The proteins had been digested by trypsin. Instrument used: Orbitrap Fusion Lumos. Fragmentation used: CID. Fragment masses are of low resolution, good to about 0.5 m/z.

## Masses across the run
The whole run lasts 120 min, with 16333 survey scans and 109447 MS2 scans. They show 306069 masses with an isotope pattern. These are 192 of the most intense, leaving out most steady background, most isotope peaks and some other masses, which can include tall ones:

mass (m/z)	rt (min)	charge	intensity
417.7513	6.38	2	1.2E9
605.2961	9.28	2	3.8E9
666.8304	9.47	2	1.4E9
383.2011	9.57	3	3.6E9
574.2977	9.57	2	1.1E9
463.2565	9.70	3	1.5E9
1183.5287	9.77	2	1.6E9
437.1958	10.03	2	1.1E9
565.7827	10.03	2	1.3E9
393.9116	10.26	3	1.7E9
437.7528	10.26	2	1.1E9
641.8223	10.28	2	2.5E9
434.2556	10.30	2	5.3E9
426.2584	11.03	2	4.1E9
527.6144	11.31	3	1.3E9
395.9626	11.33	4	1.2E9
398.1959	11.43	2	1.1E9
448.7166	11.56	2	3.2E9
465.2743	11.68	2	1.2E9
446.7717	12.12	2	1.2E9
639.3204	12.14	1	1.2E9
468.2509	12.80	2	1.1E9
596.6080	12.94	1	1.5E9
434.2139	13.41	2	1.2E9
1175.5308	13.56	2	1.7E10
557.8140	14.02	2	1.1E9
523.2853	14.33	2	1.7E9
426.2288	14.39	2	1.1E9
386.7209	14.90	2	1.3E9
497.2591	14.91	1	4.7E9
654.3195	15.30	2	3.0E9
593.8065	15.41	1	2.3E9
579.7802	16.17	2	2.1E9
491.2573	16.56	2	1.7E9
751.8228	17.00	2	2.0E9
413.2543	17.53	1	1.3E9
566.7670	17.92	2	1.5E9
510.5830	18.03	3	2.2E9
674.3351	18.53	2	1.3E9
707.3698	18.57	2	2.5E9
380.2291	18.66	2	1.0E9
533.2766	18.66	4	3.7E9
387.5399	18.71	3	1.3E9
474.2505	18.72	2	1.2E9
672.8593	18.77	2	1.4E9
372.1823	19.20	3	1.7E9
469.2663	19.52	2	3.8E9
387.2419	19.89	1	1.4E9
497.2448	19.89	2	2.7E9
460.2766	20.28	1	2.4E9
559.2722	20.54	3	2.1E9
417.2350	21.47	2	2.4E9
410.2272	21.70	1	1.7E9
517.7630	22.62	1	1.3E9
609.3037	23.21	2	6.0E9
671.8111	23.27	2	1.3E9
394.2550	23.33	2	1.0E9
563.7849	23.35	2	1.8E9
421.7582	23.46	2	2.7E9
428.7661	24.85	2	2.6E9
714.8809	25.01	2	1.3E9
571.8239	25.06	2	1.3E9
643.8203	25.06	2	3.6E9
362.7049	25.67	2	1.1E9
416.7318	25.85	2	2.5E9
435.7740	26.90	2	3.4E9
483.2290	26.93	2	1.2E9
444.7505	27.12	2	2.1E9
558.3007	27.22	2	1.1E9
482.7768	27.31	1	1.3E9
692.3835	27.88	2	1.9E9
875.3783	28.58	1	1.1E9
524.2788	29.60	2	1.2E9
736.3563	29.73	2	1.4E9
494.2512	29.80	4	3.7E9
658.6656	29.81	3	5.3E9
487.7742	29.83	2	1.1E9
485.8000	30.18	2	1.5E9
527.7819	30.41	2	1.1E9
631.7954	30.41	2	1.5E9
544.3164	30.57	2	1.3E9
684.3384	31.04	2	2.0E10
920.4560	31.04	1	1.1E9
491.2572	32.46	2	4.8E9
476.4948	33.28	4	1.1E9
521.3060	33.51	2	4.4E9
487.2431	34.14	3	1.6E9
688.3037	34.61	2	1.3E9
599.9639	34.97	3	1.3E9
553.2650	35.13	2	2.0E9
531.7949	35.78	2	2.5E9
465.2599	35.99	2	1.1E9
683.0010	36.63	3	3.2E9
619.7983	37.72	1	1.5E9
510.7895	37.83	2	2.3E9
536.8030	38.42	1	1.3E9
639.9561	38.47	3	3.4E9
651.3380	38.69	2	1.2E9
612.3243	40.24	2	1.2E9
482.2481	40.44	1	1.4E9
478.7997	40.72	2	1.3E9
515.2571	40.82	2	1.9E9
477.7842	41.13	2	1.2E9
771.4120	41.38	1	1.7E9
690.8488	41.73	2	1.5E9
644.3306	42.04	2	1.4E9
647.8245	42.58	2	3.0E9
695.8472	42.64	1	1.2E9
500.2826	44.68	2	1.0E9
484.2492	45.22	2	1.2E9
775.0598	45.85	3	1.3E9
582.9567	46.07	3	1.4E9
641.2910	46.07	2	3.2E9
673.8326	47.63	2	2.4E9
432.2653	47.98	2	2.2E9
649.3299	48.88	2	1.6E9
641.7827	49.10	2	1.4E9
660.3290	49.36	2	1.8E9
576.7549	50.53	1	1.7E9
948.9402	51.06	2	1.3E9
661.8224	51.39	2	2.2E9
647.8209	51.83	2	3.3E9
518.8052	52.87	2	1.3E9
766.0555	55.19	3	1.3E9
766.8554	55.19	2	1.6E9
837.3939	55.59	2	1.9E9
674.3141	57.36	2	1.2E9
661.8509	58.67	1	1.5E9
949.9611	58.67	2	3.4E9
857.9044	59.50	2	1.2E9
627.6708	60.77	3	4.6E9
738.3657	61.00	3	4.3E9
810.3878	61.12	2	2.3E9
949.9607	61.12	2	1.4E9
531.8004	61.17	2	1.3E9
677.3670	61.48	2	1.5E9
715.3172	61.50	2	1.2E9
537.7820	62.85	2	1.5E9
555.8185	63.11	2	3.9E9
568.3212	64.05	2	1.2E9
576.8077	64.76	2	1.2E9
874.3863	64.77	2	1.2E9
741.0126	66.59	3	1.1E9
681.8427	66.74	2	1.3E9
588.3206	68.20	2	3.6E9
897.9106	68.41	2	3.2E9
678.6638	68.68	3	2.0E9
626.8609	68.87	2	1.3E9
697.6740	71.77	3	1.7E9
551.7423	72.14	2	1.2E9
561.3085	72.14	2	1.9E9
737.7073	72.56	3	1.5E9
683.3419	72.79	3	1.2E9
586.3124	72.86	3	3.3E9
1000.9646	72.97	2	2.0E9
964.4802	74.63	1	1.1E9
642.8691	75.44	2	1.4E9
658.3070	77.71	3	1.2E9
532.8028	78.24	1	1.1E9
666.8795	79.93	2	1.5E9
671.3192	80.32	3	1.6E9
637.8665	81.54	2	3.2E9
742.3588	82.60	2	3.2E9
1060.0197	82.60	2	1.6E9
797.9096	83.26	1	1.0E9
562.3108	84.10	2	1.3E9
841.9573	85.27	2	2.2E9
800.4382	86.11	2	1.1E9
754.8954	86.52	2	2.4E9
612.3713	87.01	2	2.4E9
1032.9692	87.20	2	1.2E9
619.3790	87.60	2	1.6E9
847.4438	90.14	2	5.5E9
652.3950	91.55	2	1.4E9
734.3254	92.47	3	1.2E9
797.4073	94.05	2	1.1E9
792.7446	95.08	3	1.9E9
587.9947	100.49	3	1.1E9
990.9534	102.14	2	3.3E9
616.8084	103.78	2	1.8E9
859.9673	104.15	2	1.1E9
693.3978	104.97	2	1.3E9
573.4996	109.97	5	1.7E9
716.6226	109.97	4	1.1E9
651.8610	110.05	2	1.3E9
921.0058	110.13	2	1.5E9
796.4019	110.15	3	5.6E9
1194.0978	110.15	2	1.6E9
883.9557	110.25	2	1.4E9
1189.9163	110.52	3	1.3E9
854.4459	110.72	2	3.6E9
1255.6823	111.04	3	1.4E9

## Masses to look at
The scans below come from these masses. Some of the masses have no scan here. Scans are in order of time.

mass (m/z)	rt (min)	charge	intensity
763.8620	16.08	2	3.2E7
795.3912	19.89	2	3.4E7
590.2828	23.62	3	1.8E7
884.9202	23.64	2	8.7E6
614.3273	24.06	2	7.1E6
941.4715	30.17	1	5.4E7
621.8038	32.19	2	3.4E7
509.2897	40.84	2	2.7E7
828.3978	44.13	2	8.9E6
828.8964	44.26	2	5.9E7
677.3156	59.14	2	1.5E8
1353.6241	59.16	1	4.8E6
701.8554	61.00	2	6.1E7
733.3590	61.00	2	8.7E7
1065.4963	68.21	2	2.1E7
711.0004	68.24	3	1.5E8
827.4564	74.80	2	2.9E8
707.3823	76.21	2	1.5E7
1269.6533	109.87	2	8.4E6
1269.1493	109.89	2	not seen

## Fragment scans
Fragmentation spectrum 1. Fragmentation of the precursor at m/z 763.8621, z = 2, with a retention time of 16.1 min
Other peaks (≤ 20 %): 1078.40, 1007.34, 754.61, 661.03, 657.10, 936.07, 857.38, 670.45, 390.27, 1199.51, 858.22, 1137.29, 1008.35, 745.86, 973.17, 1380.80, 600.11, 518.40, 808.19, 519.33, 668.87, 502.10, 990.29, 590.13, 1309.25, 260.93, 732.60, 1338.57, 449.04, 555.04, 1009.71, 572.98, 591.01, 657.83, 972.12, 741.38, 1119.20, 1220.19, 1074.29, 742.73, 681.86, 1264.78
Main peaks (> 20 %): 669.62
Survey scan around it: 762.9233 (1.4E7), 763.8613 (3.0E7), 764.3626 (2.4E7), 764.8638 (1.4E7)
Suggested sequence: STPYAAQM[+15.9949]AAETAAK
Match probability: 0.99
Annotated peaks: [(390.27, "y4"), (669.62, "y13^2"), (754.61, "parent-18^2"), (808.19, "y8"), (1007.34, "y10"), (1078.40, "y11"), (1137.29, "b11")]

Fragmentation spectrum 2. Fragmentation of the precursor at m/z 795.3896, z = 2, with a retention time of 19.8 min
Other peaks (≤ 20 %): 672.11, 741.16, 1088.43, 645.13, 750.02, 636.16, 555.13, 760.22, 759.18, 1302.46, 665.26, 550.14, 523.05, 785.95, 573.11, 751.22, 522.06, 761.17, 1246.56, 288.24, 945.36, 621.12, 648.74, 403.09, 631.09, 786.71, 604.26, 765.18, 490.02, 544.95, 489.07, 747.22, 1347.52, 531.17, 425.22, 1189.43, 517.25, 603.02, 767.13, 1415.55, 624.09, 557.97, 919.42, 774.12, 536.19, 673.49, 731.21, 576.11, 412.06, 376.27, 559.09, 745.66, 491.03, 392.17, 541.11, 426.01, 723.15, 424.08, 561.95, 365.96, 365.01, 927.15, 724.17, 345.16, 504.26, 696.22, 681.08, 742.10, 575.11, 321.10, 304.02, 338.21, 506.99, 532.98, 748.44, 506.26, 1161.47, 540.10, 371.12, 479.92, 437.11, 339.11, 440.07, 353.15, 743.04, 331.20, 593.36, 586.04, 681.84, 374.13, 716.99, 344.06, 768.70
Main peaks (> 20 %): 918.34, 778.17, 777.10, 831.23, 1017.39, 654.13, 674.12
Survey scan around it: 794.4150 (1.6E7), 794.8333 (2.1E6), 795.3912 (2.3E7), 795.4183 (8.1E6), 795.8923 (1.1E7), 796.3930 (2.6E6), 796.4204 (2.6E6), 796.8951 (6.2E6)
Suggested sequence: IETGTAVSGENQDIR
Match probability: 0.99
Annotated peaks: [(344.06, "b3"), (403.09, "y3"), (531.17, "y4"), (555.13, "b6-18"), (573.11, "b6"), (645.13, "y5"), (654.13, "b7-18"), (665.26, "y13-18^2"), (672.11, "b7"), (674.12, "y13^2"), (731.21, "a8"), (741.16, "b8-18"), (742.10, "b8-18 isotope"), (759.18, "b8"), (774.12, "y6"), (831.23, "y7"), (918.34, "y8"), (919.42, "y8 isotope"), (945.36, "b10"), (1017.39, "y9"), (1088.43, "y10"), (1189.43, "y11"), (1302.46, "b13"), (1347.52, "y13"), (1415.55, "b14")]

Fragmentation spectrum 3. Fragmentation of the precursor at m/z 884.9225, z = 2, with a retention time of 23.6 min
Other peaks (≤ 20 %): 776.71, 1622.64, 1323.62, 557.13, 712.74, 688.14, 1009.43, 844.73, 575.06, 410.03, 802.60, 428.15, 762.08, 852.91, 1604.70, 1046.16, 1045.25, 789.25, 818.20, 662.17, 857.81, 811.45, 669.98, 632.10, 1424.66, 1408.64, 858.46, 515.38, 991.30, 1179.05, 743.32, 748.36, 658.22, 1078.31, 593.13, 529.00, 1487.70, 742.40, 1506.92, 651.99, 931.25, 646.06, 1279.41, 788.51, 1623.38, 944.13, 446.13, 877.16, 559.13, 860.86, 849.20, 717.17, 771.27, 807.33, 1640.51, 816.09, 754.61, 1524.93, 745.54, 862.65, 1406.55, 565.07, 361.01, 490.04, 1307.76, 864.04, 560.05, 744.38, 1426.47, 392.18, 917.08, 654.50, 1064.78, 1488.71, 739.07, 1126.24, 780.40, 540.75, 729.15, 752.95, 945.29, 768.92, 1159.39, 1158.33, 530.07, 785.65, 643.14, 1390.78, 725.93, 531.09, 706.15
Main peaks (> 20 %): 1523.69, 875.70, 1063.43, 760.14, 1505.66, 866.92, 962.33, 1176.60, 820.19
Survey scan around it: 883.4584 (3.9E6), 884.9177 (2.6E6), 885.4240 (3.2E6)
Suggested sequence: ESGATFLTSDNREDVK
Match probability: 0.99
Annotated peaks: [(428.15, "b5-18"), (446.13, "b5"), (575.06, "b6-18"), (593.13, "b6"), (688.14, "b7-18"), (712.74, "y12^2"), (742.40, "y6-18"), (743.32, "y6-17"), (744.38, "y6-17 isotope"), (760.14, "y6"), (776.71, "y14^2"), (789.25, "b8-18"), (807.33, "b8"), (820.19, "y15^2"), (858.46, "y7-17"), (875.70, "parent-18^2"), (962.33, "y8"), (1009.43, "b10"), (1063.43, "y9"), (1176.60, "y10"), (1323.62, "y11"), (1408.64, "b13"), (1424.66, "y12"), (1505.66, "b14-18"), (1523.69, "b14"), (1604.70, "b15-18"), (1622.64, "b15")]

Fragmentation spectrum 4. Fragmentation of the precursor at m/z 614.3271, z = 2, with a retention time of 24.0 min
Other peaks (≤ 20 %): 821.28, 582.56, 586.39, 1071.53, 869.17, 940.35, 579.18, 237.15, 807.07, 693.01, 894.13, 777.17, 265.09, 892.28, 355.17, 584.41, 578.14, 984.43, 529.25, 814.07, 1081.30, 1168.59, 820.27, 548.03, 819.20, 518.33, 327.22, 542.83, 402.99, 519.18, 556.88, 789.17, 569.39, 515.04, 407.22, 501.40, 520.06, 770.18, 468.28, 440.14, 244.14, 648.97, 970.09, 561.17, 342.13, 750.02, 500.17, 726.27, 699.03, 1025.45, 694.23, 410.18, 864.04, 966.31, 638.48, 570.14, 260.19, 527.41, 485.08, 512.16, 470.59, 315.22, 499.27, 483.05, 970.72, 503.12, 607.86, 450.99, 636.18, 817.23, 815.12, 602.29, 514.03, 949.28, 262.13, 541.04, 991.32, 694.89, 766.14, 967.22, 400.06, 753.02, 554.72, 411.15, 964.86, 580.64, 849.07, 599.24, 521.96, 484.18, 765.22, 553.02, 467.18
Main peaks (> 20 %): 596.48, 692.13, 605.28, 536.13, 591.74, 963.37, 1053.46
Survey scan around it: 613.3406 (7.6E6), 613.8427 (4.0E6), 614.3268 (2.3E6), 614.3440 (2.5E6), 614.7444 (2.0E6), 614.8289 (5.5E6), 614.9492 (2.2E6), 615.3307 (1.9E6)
Suggested sequence: RTYDYAVALR
Match probability: 0.99
Annotated peaks: [(265.09, "y5^2"), (342.13, "y3-17"), (529.25, "y5"), (536.13, "b4"), (605.28, "parent-18^2"), (692.13, "y6"), (693.01, "y6 isotope"), (770.18, "b6"), (807.07, "y7"), (869.17, "b7"), (940.35, "b8"), (1053.46, "b9"), (1071.53, "y9")]

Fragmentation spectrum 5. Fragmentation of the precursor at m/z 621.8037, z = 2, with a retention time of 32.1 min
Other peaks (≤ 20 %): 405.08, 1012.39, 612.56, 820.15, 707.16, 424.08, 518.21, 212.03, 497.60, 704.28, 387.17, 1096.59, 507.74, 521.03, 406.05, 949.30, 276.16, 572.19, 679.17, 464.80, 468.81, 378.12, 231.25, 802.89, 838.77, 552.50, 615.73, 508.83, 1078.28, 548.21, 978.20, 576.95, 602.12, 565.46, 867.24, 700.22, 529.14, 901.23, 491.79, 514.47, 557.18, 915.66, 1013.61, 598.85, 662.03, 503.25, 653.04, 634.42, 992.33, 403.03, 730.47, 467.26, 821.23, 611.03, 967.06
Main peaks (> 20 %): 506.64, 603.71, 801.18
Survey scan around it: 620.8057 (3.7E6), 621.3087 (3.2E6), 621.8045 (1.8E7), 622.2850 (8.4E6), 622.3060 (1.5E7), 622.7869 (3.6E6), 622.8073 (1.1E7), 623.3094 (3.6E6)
Suggested sequence: ETPNPWIEEK
Match probability: 0.99
Annotated peaks: [(276.16, "y2"), (387.17, "y3-18"), (405.08, "y3"), (406.05, "y3 isotope"), (424.08, "b4-18"), (497.60, "y8-18^2"), (506.64, "y8^2"), (518.21, "y4"), (521.03, "b5-18"), (612.56, "parent-18^2"), (704.28, "y5"), (707.16, "b6-18"), (801.18, "y6"), (949.30, "b8-18"), (1012.39, "y8")]

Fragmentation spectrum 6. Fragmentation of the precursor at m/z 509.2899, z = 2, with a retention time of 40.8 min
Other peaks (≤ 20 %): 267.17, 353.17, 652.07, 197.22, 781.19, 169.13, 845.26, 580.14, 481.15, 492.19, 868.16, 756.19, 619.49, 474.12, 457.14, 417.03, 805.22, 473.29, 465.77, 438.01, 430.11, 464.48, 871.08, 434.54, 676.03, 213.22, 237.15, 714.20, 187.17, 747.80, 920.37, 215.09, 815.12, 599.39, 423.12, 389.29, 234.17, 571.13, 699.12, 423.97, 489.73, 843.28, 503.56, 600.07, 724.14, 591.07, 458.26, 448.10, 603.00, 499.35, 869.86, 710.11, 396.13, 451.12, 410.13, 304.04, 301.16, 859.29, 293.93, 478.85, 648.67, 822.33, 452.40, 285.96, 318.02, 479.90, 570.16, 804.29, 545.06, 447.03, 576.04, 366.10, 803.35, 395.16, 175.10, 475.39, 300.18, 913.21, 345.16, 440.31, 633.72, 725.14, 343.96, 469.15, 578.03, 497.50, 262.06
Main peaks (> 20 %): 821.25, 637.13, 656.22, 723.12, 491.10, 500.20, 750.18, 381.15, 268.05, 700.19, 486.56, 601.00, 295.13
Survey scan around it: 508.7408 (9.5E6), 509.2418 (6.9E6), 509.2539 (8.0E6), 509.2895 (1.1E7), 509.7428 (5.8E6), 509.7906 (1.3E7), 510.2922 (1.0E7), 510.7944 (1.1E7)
Suggested sequence: PVAIGYLER
Match probability: 0.99
Annotated peaks: [(169.13, "a2"), (175.10, "y1"), (268.05, "b3"), (304.04, "y2"), (381.15, "b4"), (417.03, "y3"), (438.01, "b5"), (500.20, "parent-18^2"), (580.14, "y4"), (601.00, "b6"), (637.13, "y5"), (714.20, "b7"), (750.18, "y6"), (803.35, "y7-18"), (804.29, "y7-17"), (821.25, "y7"), (822.33, "y7 isotope"), (843.28, "b8"), (920.37, "y8")]

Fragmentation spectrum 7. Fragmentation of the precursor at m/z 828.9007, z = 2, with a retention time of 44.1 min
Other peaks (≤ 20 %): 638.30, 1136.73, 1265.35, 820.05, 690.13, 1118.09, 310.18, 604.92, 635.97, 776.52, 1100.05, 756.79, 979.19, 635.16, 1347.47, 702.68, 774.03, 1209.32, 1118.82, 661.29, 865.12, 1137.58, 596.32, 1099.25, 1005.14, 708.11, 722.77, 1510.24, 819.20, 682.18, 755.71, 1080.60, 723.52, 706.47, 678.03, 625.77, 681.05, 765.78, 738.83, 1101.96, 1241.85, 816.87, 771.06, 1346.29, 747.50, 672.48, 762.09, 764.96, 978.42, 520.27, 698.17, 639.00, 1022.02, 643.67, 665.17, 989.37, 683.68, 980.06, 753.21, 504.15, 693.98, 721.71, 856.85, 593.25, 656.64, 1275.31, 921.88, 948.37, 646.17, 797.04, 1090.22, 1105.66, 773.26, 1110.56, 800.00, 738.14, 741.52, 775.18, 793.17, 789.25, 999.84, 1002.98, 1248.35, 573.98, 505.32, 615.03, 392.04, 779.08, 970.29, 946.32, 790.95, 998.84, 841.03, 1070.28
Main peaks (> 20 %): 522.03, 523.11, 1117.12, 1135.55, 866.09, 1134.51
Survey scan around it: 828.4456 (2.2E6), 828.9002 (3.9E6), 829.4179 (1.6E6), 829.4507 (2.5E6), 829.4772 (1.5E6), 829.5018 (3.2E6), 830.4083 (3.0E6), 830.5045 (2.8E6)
Suggested sequence: YNNQGTITEIPDYK via the M+1 peak
Match probability: 0.99
Annotated peaks: [(310.18, "y2"), (392.04, "b3"), (504.15, "y4-18"), (520.27, "b4"), (522.03, "y4"), (635.16, "y5"), (661.29, "b6-17"), (690.13, "y12^2"), (773.26, "b7-18"), (865.12, "y7"), (978.42, "y8"), (1134.51, "b10")]

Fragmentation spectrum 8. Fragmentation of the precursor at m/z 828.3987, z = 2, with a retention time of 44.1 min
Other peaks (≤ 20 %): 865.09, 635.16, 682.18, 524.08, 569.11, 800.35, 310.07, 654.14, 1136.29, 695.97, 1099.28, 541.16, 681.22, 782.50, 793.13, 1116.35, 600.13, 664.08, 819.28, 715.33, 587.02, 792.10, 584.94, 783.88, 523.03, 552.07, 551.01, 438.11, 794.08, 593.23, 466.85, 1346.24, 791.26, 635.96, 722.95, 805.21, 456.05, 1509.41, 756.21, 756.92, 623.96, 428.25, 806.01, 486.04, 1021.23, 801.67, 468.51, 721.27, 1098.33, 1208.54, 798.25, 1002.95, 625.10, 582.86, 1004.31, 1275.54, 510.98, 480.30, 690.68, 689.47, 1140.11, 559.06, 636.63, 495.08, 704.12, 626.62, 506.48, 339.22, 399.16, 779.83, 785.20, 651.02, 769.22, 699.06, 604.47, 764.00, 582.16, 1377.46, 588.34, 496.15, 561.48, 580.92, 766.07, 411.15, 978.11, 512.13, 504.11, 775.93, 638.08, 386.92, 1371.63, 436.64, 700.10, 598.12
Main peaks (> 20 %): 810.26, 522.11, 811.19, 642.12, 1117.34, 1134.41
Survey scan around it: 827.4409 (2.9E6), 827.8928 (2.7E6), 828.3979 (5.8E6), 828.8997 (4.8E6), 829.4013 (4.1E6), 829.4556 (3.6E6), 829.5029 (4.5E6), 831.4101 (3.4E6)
Suggested sequence: YNNQGTITEIPDYK
Match probability: 0.99
Annotated peaks: [(310.07, "y2"), (504.11, "y4-18"), (522.11, "y4"), (523.03, "y4 isotope"), (559.06, "b5-18"), (635.16, "y5"), (635.96, "y5 isotope"), (791.26, "b7"), (819.28, "parent-18^2"), (1004.31, "b9-17"), (1021.23, "b9"), (1116.35, "b10-18"), (1117.34, "b10-17"), (1134.41, "b10")]

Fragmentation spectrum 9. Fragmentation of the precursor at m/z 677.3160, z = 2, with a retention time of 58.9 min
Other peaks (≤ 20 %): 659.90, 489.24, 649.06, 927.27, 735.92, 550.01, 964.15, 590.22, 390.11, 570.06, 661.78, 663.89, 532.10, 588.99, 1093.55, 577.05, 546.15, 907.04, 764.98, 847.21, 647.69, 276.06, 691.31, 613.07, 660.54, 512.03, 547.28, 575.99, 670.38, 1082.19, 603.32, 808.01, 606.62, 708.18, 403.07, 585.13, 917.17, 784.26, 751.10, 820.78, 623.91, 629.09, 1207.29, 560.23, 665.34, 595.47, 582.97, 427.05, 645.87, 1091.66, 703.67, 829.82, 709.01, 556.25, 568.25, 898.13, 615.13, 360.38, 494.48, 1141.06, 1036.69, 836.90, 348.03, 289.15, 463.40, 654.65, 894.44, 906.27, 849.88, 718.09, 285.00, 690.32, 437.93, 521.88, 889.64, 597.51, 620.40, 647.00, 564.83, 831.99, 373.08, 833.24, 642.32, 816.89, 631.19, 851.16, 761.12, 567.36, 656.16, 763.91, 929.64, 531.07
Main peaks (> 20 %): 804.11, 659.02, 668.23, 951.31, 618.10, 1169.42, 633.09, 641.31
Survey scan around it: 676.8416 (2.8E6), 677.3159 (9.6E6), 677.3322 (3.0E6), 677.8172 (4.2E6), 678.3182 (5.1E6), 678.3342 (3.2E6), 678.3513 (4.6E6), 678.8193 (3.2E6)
Suggested sequence: PSSMFWEVTNR
Match probability: 0.99
Annotated peaks: [(289.15, "y2"), (373.08, "y3-17"), (390.11, "y3"), (403.07, "b4"), (489.24, "y4"), (532.10, "b5-18"), (550.01, "b5"), (585.13, "y9^2"), (618.10, "y5"), (668.23, "parent-18^2"), (718.09, "b6-18"), (735.92, "b6"), (804.11, "y6"), (847.21, "b7-18"), (951.31, "y7"), (964.15, "b8"), (1082.19, "y8"), (1169.42, "y9")]

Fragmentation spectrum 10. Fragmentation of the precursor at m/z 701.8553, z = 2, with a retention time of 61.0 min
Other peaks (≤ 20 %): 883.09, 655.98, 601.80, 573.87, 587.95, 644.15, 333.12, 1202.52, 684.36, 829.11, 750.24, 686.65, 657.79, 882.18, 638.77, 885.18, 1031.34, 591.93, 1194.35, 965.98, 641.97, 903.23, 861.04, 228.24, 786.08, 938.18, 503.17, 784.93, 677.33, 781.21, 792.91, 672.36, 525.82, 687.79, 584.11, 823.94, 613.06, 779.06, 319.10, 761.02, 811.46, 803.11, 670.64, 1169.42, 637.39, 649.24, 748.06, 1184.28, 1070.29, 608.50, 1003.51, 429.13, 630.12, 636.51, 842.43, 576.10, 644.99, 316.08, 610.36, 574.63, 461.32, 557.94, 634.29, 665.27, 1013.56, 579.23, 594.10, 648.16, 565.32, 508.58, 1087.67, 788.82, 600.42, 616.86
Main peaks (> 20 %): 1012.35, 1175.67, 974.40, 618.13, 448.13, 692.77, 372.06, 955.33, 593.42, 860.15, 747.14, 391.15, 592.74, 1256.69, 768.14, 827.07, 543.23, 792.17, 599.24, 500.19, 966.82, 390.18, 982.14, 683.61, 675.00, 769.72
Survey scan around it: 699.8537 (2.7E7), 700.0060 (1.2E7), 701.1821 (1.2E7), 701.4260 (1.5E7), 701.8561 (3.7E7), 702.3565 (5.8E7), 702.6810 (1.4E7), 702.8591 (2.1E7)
Suggested sequence: NLYGYSMAIATAK
Match probability: 0.99
Annotated peaks: [(228.24, "b2"), (319.10, "y3"), (390.18, "y4"), (391.15, "b3"), (448.13, "b4"), (503.17, "y5"), (594.10, "b5-17"), (692.77, "parent-18^2"), (792.17, "y8"), (955.33, "y9"), (1012.35, "y10"), (1175.67, "y11")]

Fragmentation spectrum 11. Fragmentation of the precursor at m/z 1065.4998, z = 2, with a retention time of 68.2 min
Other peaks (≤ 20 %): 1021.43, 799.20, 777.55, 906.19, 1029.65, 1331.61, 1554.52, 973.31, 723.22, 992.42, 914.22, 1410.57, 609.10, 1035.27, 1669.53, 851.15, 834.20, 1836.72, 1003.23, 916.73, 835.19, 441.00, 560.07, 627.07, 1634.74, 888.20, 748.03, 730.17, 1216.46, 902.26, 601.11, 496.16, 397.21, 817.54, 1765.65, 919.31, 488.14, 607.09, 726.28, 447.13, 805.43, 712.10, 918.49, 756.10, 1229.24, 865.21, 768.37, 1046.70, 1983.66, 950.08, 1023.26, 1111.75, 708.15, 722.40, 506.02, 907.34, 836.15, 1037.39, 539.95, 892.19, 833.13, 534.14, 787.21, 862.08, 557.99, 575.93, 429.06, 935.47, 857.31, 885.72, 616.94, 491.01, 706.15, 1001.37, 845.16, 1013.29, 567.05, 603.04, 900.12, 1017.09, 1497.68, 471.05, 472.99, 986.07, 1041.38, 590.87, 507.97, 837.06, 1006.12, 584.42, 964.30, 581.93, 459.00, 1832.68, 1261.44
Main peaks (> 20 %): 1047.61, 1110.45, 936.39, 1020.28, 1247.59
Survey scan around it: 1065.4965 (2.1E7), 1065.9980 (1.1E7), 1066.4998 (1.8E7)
Suggested sequence: AILYDGSYHPVDSSEMAFK
Match probability: 0.99
Annotated peaks: [(496.16, "y4"), (607.09, "y5-18"), (712.10, "y6"), (777.55, "y14^2"), (799.20, "y7"), (865.21, "b8-18"), (914.22, "y8"), (916.73, "y16^2"), (973.31, "y17^2"), (1020.28, "b9"), (1021.43, "b9 isotope"), (1029.65, "y18^2"), (1110.45, "y10"), (1216.46, "b11"), (1247.59, "y11"), (1331.61, "b12"), (1410.57, "y12"), (1554.52, "y14"), (1634.74, "b15"), (1669.53, "y15"), (1765.65, "b16"), (1836.72, "b17"), (1983.66, "b18")]

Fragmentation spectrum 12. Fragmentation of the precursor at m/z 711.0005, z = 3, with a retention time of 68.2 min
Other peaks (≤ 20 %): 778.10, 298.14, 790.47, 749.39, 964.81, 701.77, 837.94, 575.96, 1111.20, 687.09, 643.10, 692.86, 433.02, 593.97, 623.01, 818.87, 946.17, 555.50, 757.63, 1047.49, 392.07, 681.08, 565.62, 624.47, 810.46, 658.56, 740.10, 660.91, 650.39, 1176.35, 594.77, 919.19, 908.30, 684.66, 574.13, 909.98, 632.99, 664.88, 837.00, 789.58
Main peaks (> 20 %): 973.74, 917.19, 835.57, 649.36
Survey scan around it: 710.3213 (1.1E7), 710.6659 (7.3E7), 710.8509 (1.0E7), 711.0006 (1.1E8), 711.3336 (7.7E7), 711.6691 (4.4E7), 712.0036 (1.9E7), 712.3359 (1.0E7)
Suggested sequence: AILYDGSYHPVDSSEMAFK via the M+1 peak
Match probability: 0.90
Annotated peaks: [(298.14, "b3"), (649.36, "y17^3"), (687.09, "y18^3"), (749.39, "y13^2"), (778.10, "y14^2"), (835.57, "y15^2"), (917.19, "y16^2"), (973.74, "y17^2")]

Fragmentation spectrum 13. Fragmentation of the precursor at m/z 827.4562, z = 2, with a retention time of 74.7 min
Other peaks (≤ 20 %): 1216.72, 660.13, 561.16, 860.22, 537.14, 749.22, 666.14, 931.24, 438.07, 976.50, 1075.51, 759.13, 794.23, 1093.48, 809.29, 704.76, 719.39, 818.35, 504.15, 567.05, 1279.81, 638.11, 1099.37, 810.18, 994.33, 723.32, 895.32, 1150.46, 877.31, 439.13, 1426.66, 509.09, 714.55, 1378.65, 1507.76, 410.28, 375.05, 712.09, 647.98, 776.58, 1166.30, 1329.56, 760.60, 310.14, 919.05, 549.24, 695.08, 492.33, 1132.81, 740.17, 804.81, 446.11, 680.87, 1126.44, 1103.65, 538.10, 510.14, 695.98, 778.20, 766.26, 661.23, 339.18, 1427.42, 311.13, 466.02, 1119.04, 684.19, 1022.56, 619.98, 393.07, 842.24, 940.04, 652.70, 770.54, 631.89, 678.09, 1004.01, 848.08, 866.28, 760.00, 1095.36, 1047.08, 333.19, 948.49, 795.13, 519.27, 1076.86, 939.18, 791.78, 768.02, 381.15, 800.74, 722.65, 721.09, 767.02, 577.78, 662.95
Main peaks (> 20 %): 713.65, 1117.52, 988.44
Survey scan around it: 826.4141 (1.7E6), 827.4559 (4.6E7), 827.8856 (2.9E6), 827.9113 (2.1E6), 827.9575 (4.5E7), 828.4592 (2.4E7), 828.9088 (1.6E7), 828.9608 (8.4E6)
Suggested sequence: VGAPLVEGATVVGEVEK
Match probability: 0.99
Annotated peaks: [(375.05, "y3"), (410.28, "a5"), (438.07, "b5"), (439.13, "b5 isotope"), (504.15, "y4"), (509.09, "a6"), (537.14, "b6"), (538.10, "b6 isotope"), (561.16, "y5"), (638.11, "a7"), (647.98, "b7-18"), (660.13, "y6"), (661.23, "y6 isotope"), (666.14, "b7"), (713.65, "y14^2"), (723.32, "b8"), (749.22, "y15^2"), (759.13, "y7"), (760.00, "y7 isotope"), (794.23, "b9"), (795.13, "b9 isotope"), (818.35, "parent-18^2"), (860.22, "y8"), (877.31, "b10-18"), (895.32, "b10"), (931.24, "y9"), (976.50, "b11-18"), (988.44, "y10"), (994.33, "b11"), (1075.51, "b12-18"), (1093.48, "b12"), (1099.37, "y11-18"), (1117.52, "y11"), (1150.46, "b13"), (1216.72, "y12"), (1329.56, "y13"), (1378.65, "b15"), (1426.66, "y14"), (1507.76, "b16")]

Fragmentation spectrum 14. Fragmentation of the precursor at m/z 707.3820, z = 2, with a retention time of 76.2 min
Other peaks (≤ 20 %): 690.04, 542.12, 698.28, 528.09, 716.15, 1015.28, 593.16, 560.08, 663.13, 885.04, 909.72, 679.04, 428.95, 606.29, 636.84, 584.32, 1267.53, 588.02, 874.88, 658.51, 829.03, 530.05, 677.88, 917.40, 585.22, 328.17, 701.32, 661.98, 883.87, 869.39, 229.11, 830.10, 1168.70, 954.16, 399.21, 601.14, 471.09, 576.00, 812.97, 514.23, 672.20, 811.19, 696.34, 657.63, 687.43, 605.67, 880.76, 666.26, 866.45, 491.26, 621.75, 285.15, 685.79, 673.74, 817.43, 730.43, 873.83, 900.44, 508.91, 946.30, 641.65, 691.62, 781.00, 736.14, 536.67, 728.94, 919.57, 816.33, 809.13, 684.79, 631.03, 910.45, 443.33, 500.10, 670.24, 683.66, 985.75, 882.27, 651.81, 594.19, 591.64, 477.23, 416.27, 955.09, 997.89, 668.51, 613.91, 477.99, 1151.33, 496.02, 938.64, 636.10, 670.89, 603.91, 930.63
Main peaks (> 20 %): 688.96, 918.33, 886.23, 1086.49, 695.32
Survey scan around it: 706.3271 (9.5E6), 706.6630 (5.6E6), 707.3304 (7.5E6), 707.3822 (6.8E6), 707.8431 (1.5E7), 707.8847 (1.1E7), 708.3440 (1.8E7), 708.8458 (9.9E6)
Suggested sequence: DIVAEGLDANGLVK
Match probability: 0.99
Annotated peaks: [(328.17, "b3"), (416.27, "y4"), (500.10, "a5"), (528.09, "b5"), (530.05, "y5"), (584.32, "y12-18^2 or y6-17"), (593.16, "y12^2"), (601.14, "y6"), (716.15, "y7"), (886.23, "y9"), (1015.28, "y10"), (1086.49, "y11"), (1151.33, "b12-17"), (1267.53, "b13")]

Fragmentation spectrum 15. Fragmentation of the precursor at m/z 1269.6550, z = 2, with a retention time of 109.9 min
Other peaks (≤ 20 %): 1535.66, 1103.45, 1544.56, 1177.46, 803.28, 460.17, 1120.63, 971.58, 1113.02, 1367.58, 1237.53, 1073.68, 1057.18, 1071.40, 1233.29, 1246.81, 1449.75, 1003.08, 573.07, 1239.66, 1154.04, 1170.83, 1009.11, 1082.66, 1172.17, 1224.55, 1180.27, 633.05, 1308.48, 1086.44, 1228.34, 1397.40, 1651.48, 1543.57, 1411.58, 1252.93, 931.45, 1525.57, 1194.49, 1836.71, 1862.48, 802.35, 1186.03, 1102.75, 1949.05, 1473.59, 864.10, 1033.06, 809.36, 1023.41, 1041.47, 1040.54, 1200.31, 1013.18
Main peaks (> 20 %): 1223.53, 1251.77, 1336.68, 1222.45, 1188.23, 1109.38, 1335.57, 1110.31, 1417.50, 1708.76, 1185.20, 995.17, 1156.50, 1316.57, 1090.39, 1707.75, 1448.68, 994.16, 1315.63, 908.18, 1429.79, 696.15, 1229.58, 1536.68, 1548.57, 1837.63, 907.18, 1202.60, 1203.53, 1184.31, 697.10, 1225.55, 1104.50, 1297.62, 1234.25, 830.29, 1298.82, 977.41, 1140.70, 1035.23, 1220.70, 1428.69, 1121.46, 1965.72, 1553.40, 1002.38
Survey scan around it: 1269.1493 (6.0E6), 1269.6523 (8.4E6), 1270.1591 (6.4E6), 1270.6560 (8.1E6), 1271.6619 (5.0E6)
Suggested sequence: AIQFIQEGDSIILDSGSTTTEIAK via the M+1 peak
Match probability: 0.99
Annotated peaks: [(460.17, "y4 or b4"), (802.35, "a7"), (830.29, "b7"), (977.41, "y10-17"), (1002.38, "b9"), (1071.40, "b10-18"), (1109.38, "y11"), (1110.31, "y11 isotope"), (1113.02, "y21^2"), (1202.60, "b11"), (1203.53, "b11 isotope"), (1222.45, "y12"), (1297.62, "b12-18"), (1298.82, "b12-18 isotope"), (1315.63, "b12"), (1335.57, "y13"), (1411.58, "b13-17"), (1428.69, "b13"), (1448.68, "y14"), (1449.75, "y14 isotope"), (1535.66, "y15"), (1543.57, "b14"), (1707.75, "y17"), (1836.71, "y18")]

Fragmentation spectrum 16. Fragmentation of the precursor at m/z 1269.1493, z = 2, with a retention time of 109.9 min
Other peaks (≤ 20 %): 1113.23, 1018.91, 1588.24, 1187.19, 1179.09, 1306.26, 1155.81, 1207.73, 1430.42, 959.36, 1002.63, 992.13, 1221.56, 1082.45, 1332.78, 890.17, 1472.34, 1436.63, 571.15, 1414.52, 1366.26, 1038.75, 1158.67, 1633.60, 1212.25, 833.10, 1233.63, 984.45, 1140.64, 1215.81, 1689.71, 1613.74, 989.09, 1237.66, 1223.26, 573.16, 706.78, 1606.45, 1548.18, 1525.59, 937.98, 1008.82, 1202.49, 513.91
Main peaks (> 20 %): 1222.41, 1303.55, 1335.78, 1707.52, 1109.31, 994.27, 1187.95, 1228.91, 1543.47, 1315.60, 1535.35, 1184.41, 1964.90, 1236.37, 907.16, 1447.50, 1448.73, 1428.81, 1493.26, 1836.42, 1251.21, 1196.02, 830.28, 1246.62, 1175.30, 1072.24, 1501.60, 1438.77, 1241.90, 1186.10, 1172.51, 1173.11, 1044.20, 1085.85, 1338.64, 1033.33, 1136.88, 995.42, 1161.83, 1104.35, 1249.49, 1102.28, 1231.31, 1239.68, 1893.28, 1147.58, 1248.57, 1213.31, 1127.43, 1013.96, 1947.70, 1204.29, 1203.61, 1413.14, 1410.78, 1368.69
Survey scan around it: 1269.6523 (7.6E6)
Suggested sequence: AIQFIQEGDSIILDSGSTTTEIAK
Match probability: 0.99
Annotated peaks: [(573.16, "b5"), (830.28, "b7"), (890.17, "y9-17"), (907.16, "y9"), (994.27, "y10"), (995.42, "y10 isotope"), (1072.24, "b10-17"), (1109.31, "y11"), (1184.41, "b11-18"), (1202.49, "b11"), (1222.41, "y12"), (1223.26, "y12 isotope"), (1233.63, "y23^2"), (1315.60, "b12"), (1335.78, "y13"), (1428.81, "b13"), (1525.59, "b14-18"), (1535.35, "y15"), (1543.47, "b14"), (1633.60, "y16-17"), (1707.52, "y17"), (1836.42, "y18"), (1947.70, "y19-17"), (1964.90, "y19")]

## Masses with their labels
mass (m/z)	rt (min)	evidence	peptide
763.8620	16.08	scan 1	STPYAAQM[+15.9949]AAETAAK
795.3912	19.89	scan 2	IETGTAVSGENQDIR
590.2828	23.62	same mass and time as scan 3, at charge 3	ESGATFLTSDNREDVK
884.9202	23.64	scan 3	ESGATFLTSDNREDVK
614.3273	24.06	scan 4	RTYDYAVALR
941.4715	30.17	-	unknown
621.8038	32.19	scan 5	ETPNPWIEEK
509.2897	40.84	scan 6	PVAIGYLER
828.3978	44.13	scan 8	YNNQGTITEIPDYK
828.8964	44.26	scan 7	YNNQGTITEIPDYK via the M+1 peak
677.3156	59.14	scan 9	PSSMFWEVTNR
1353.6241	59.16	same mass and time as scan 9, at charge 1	PSSMFWEVTNR
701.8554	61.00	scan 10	NLYGYSMAIATAK
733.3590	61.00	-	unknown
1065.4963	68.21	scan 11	AILYDGSYHPVDSSEMAFK
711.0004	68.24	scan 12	AILYDGSYHPVDSSEMAFK via the M+1 peak
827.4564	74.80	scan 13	VGAPLVEGATVVGEVEK
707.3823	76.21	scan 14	DIVAEGLDANGLVK
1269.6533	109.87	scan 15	AIQFIQEGDSIILDSGSTTTEIAK via the M+1 peak
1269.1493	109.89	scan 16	AIQFIQEGDSIILDSGSTTTEIAK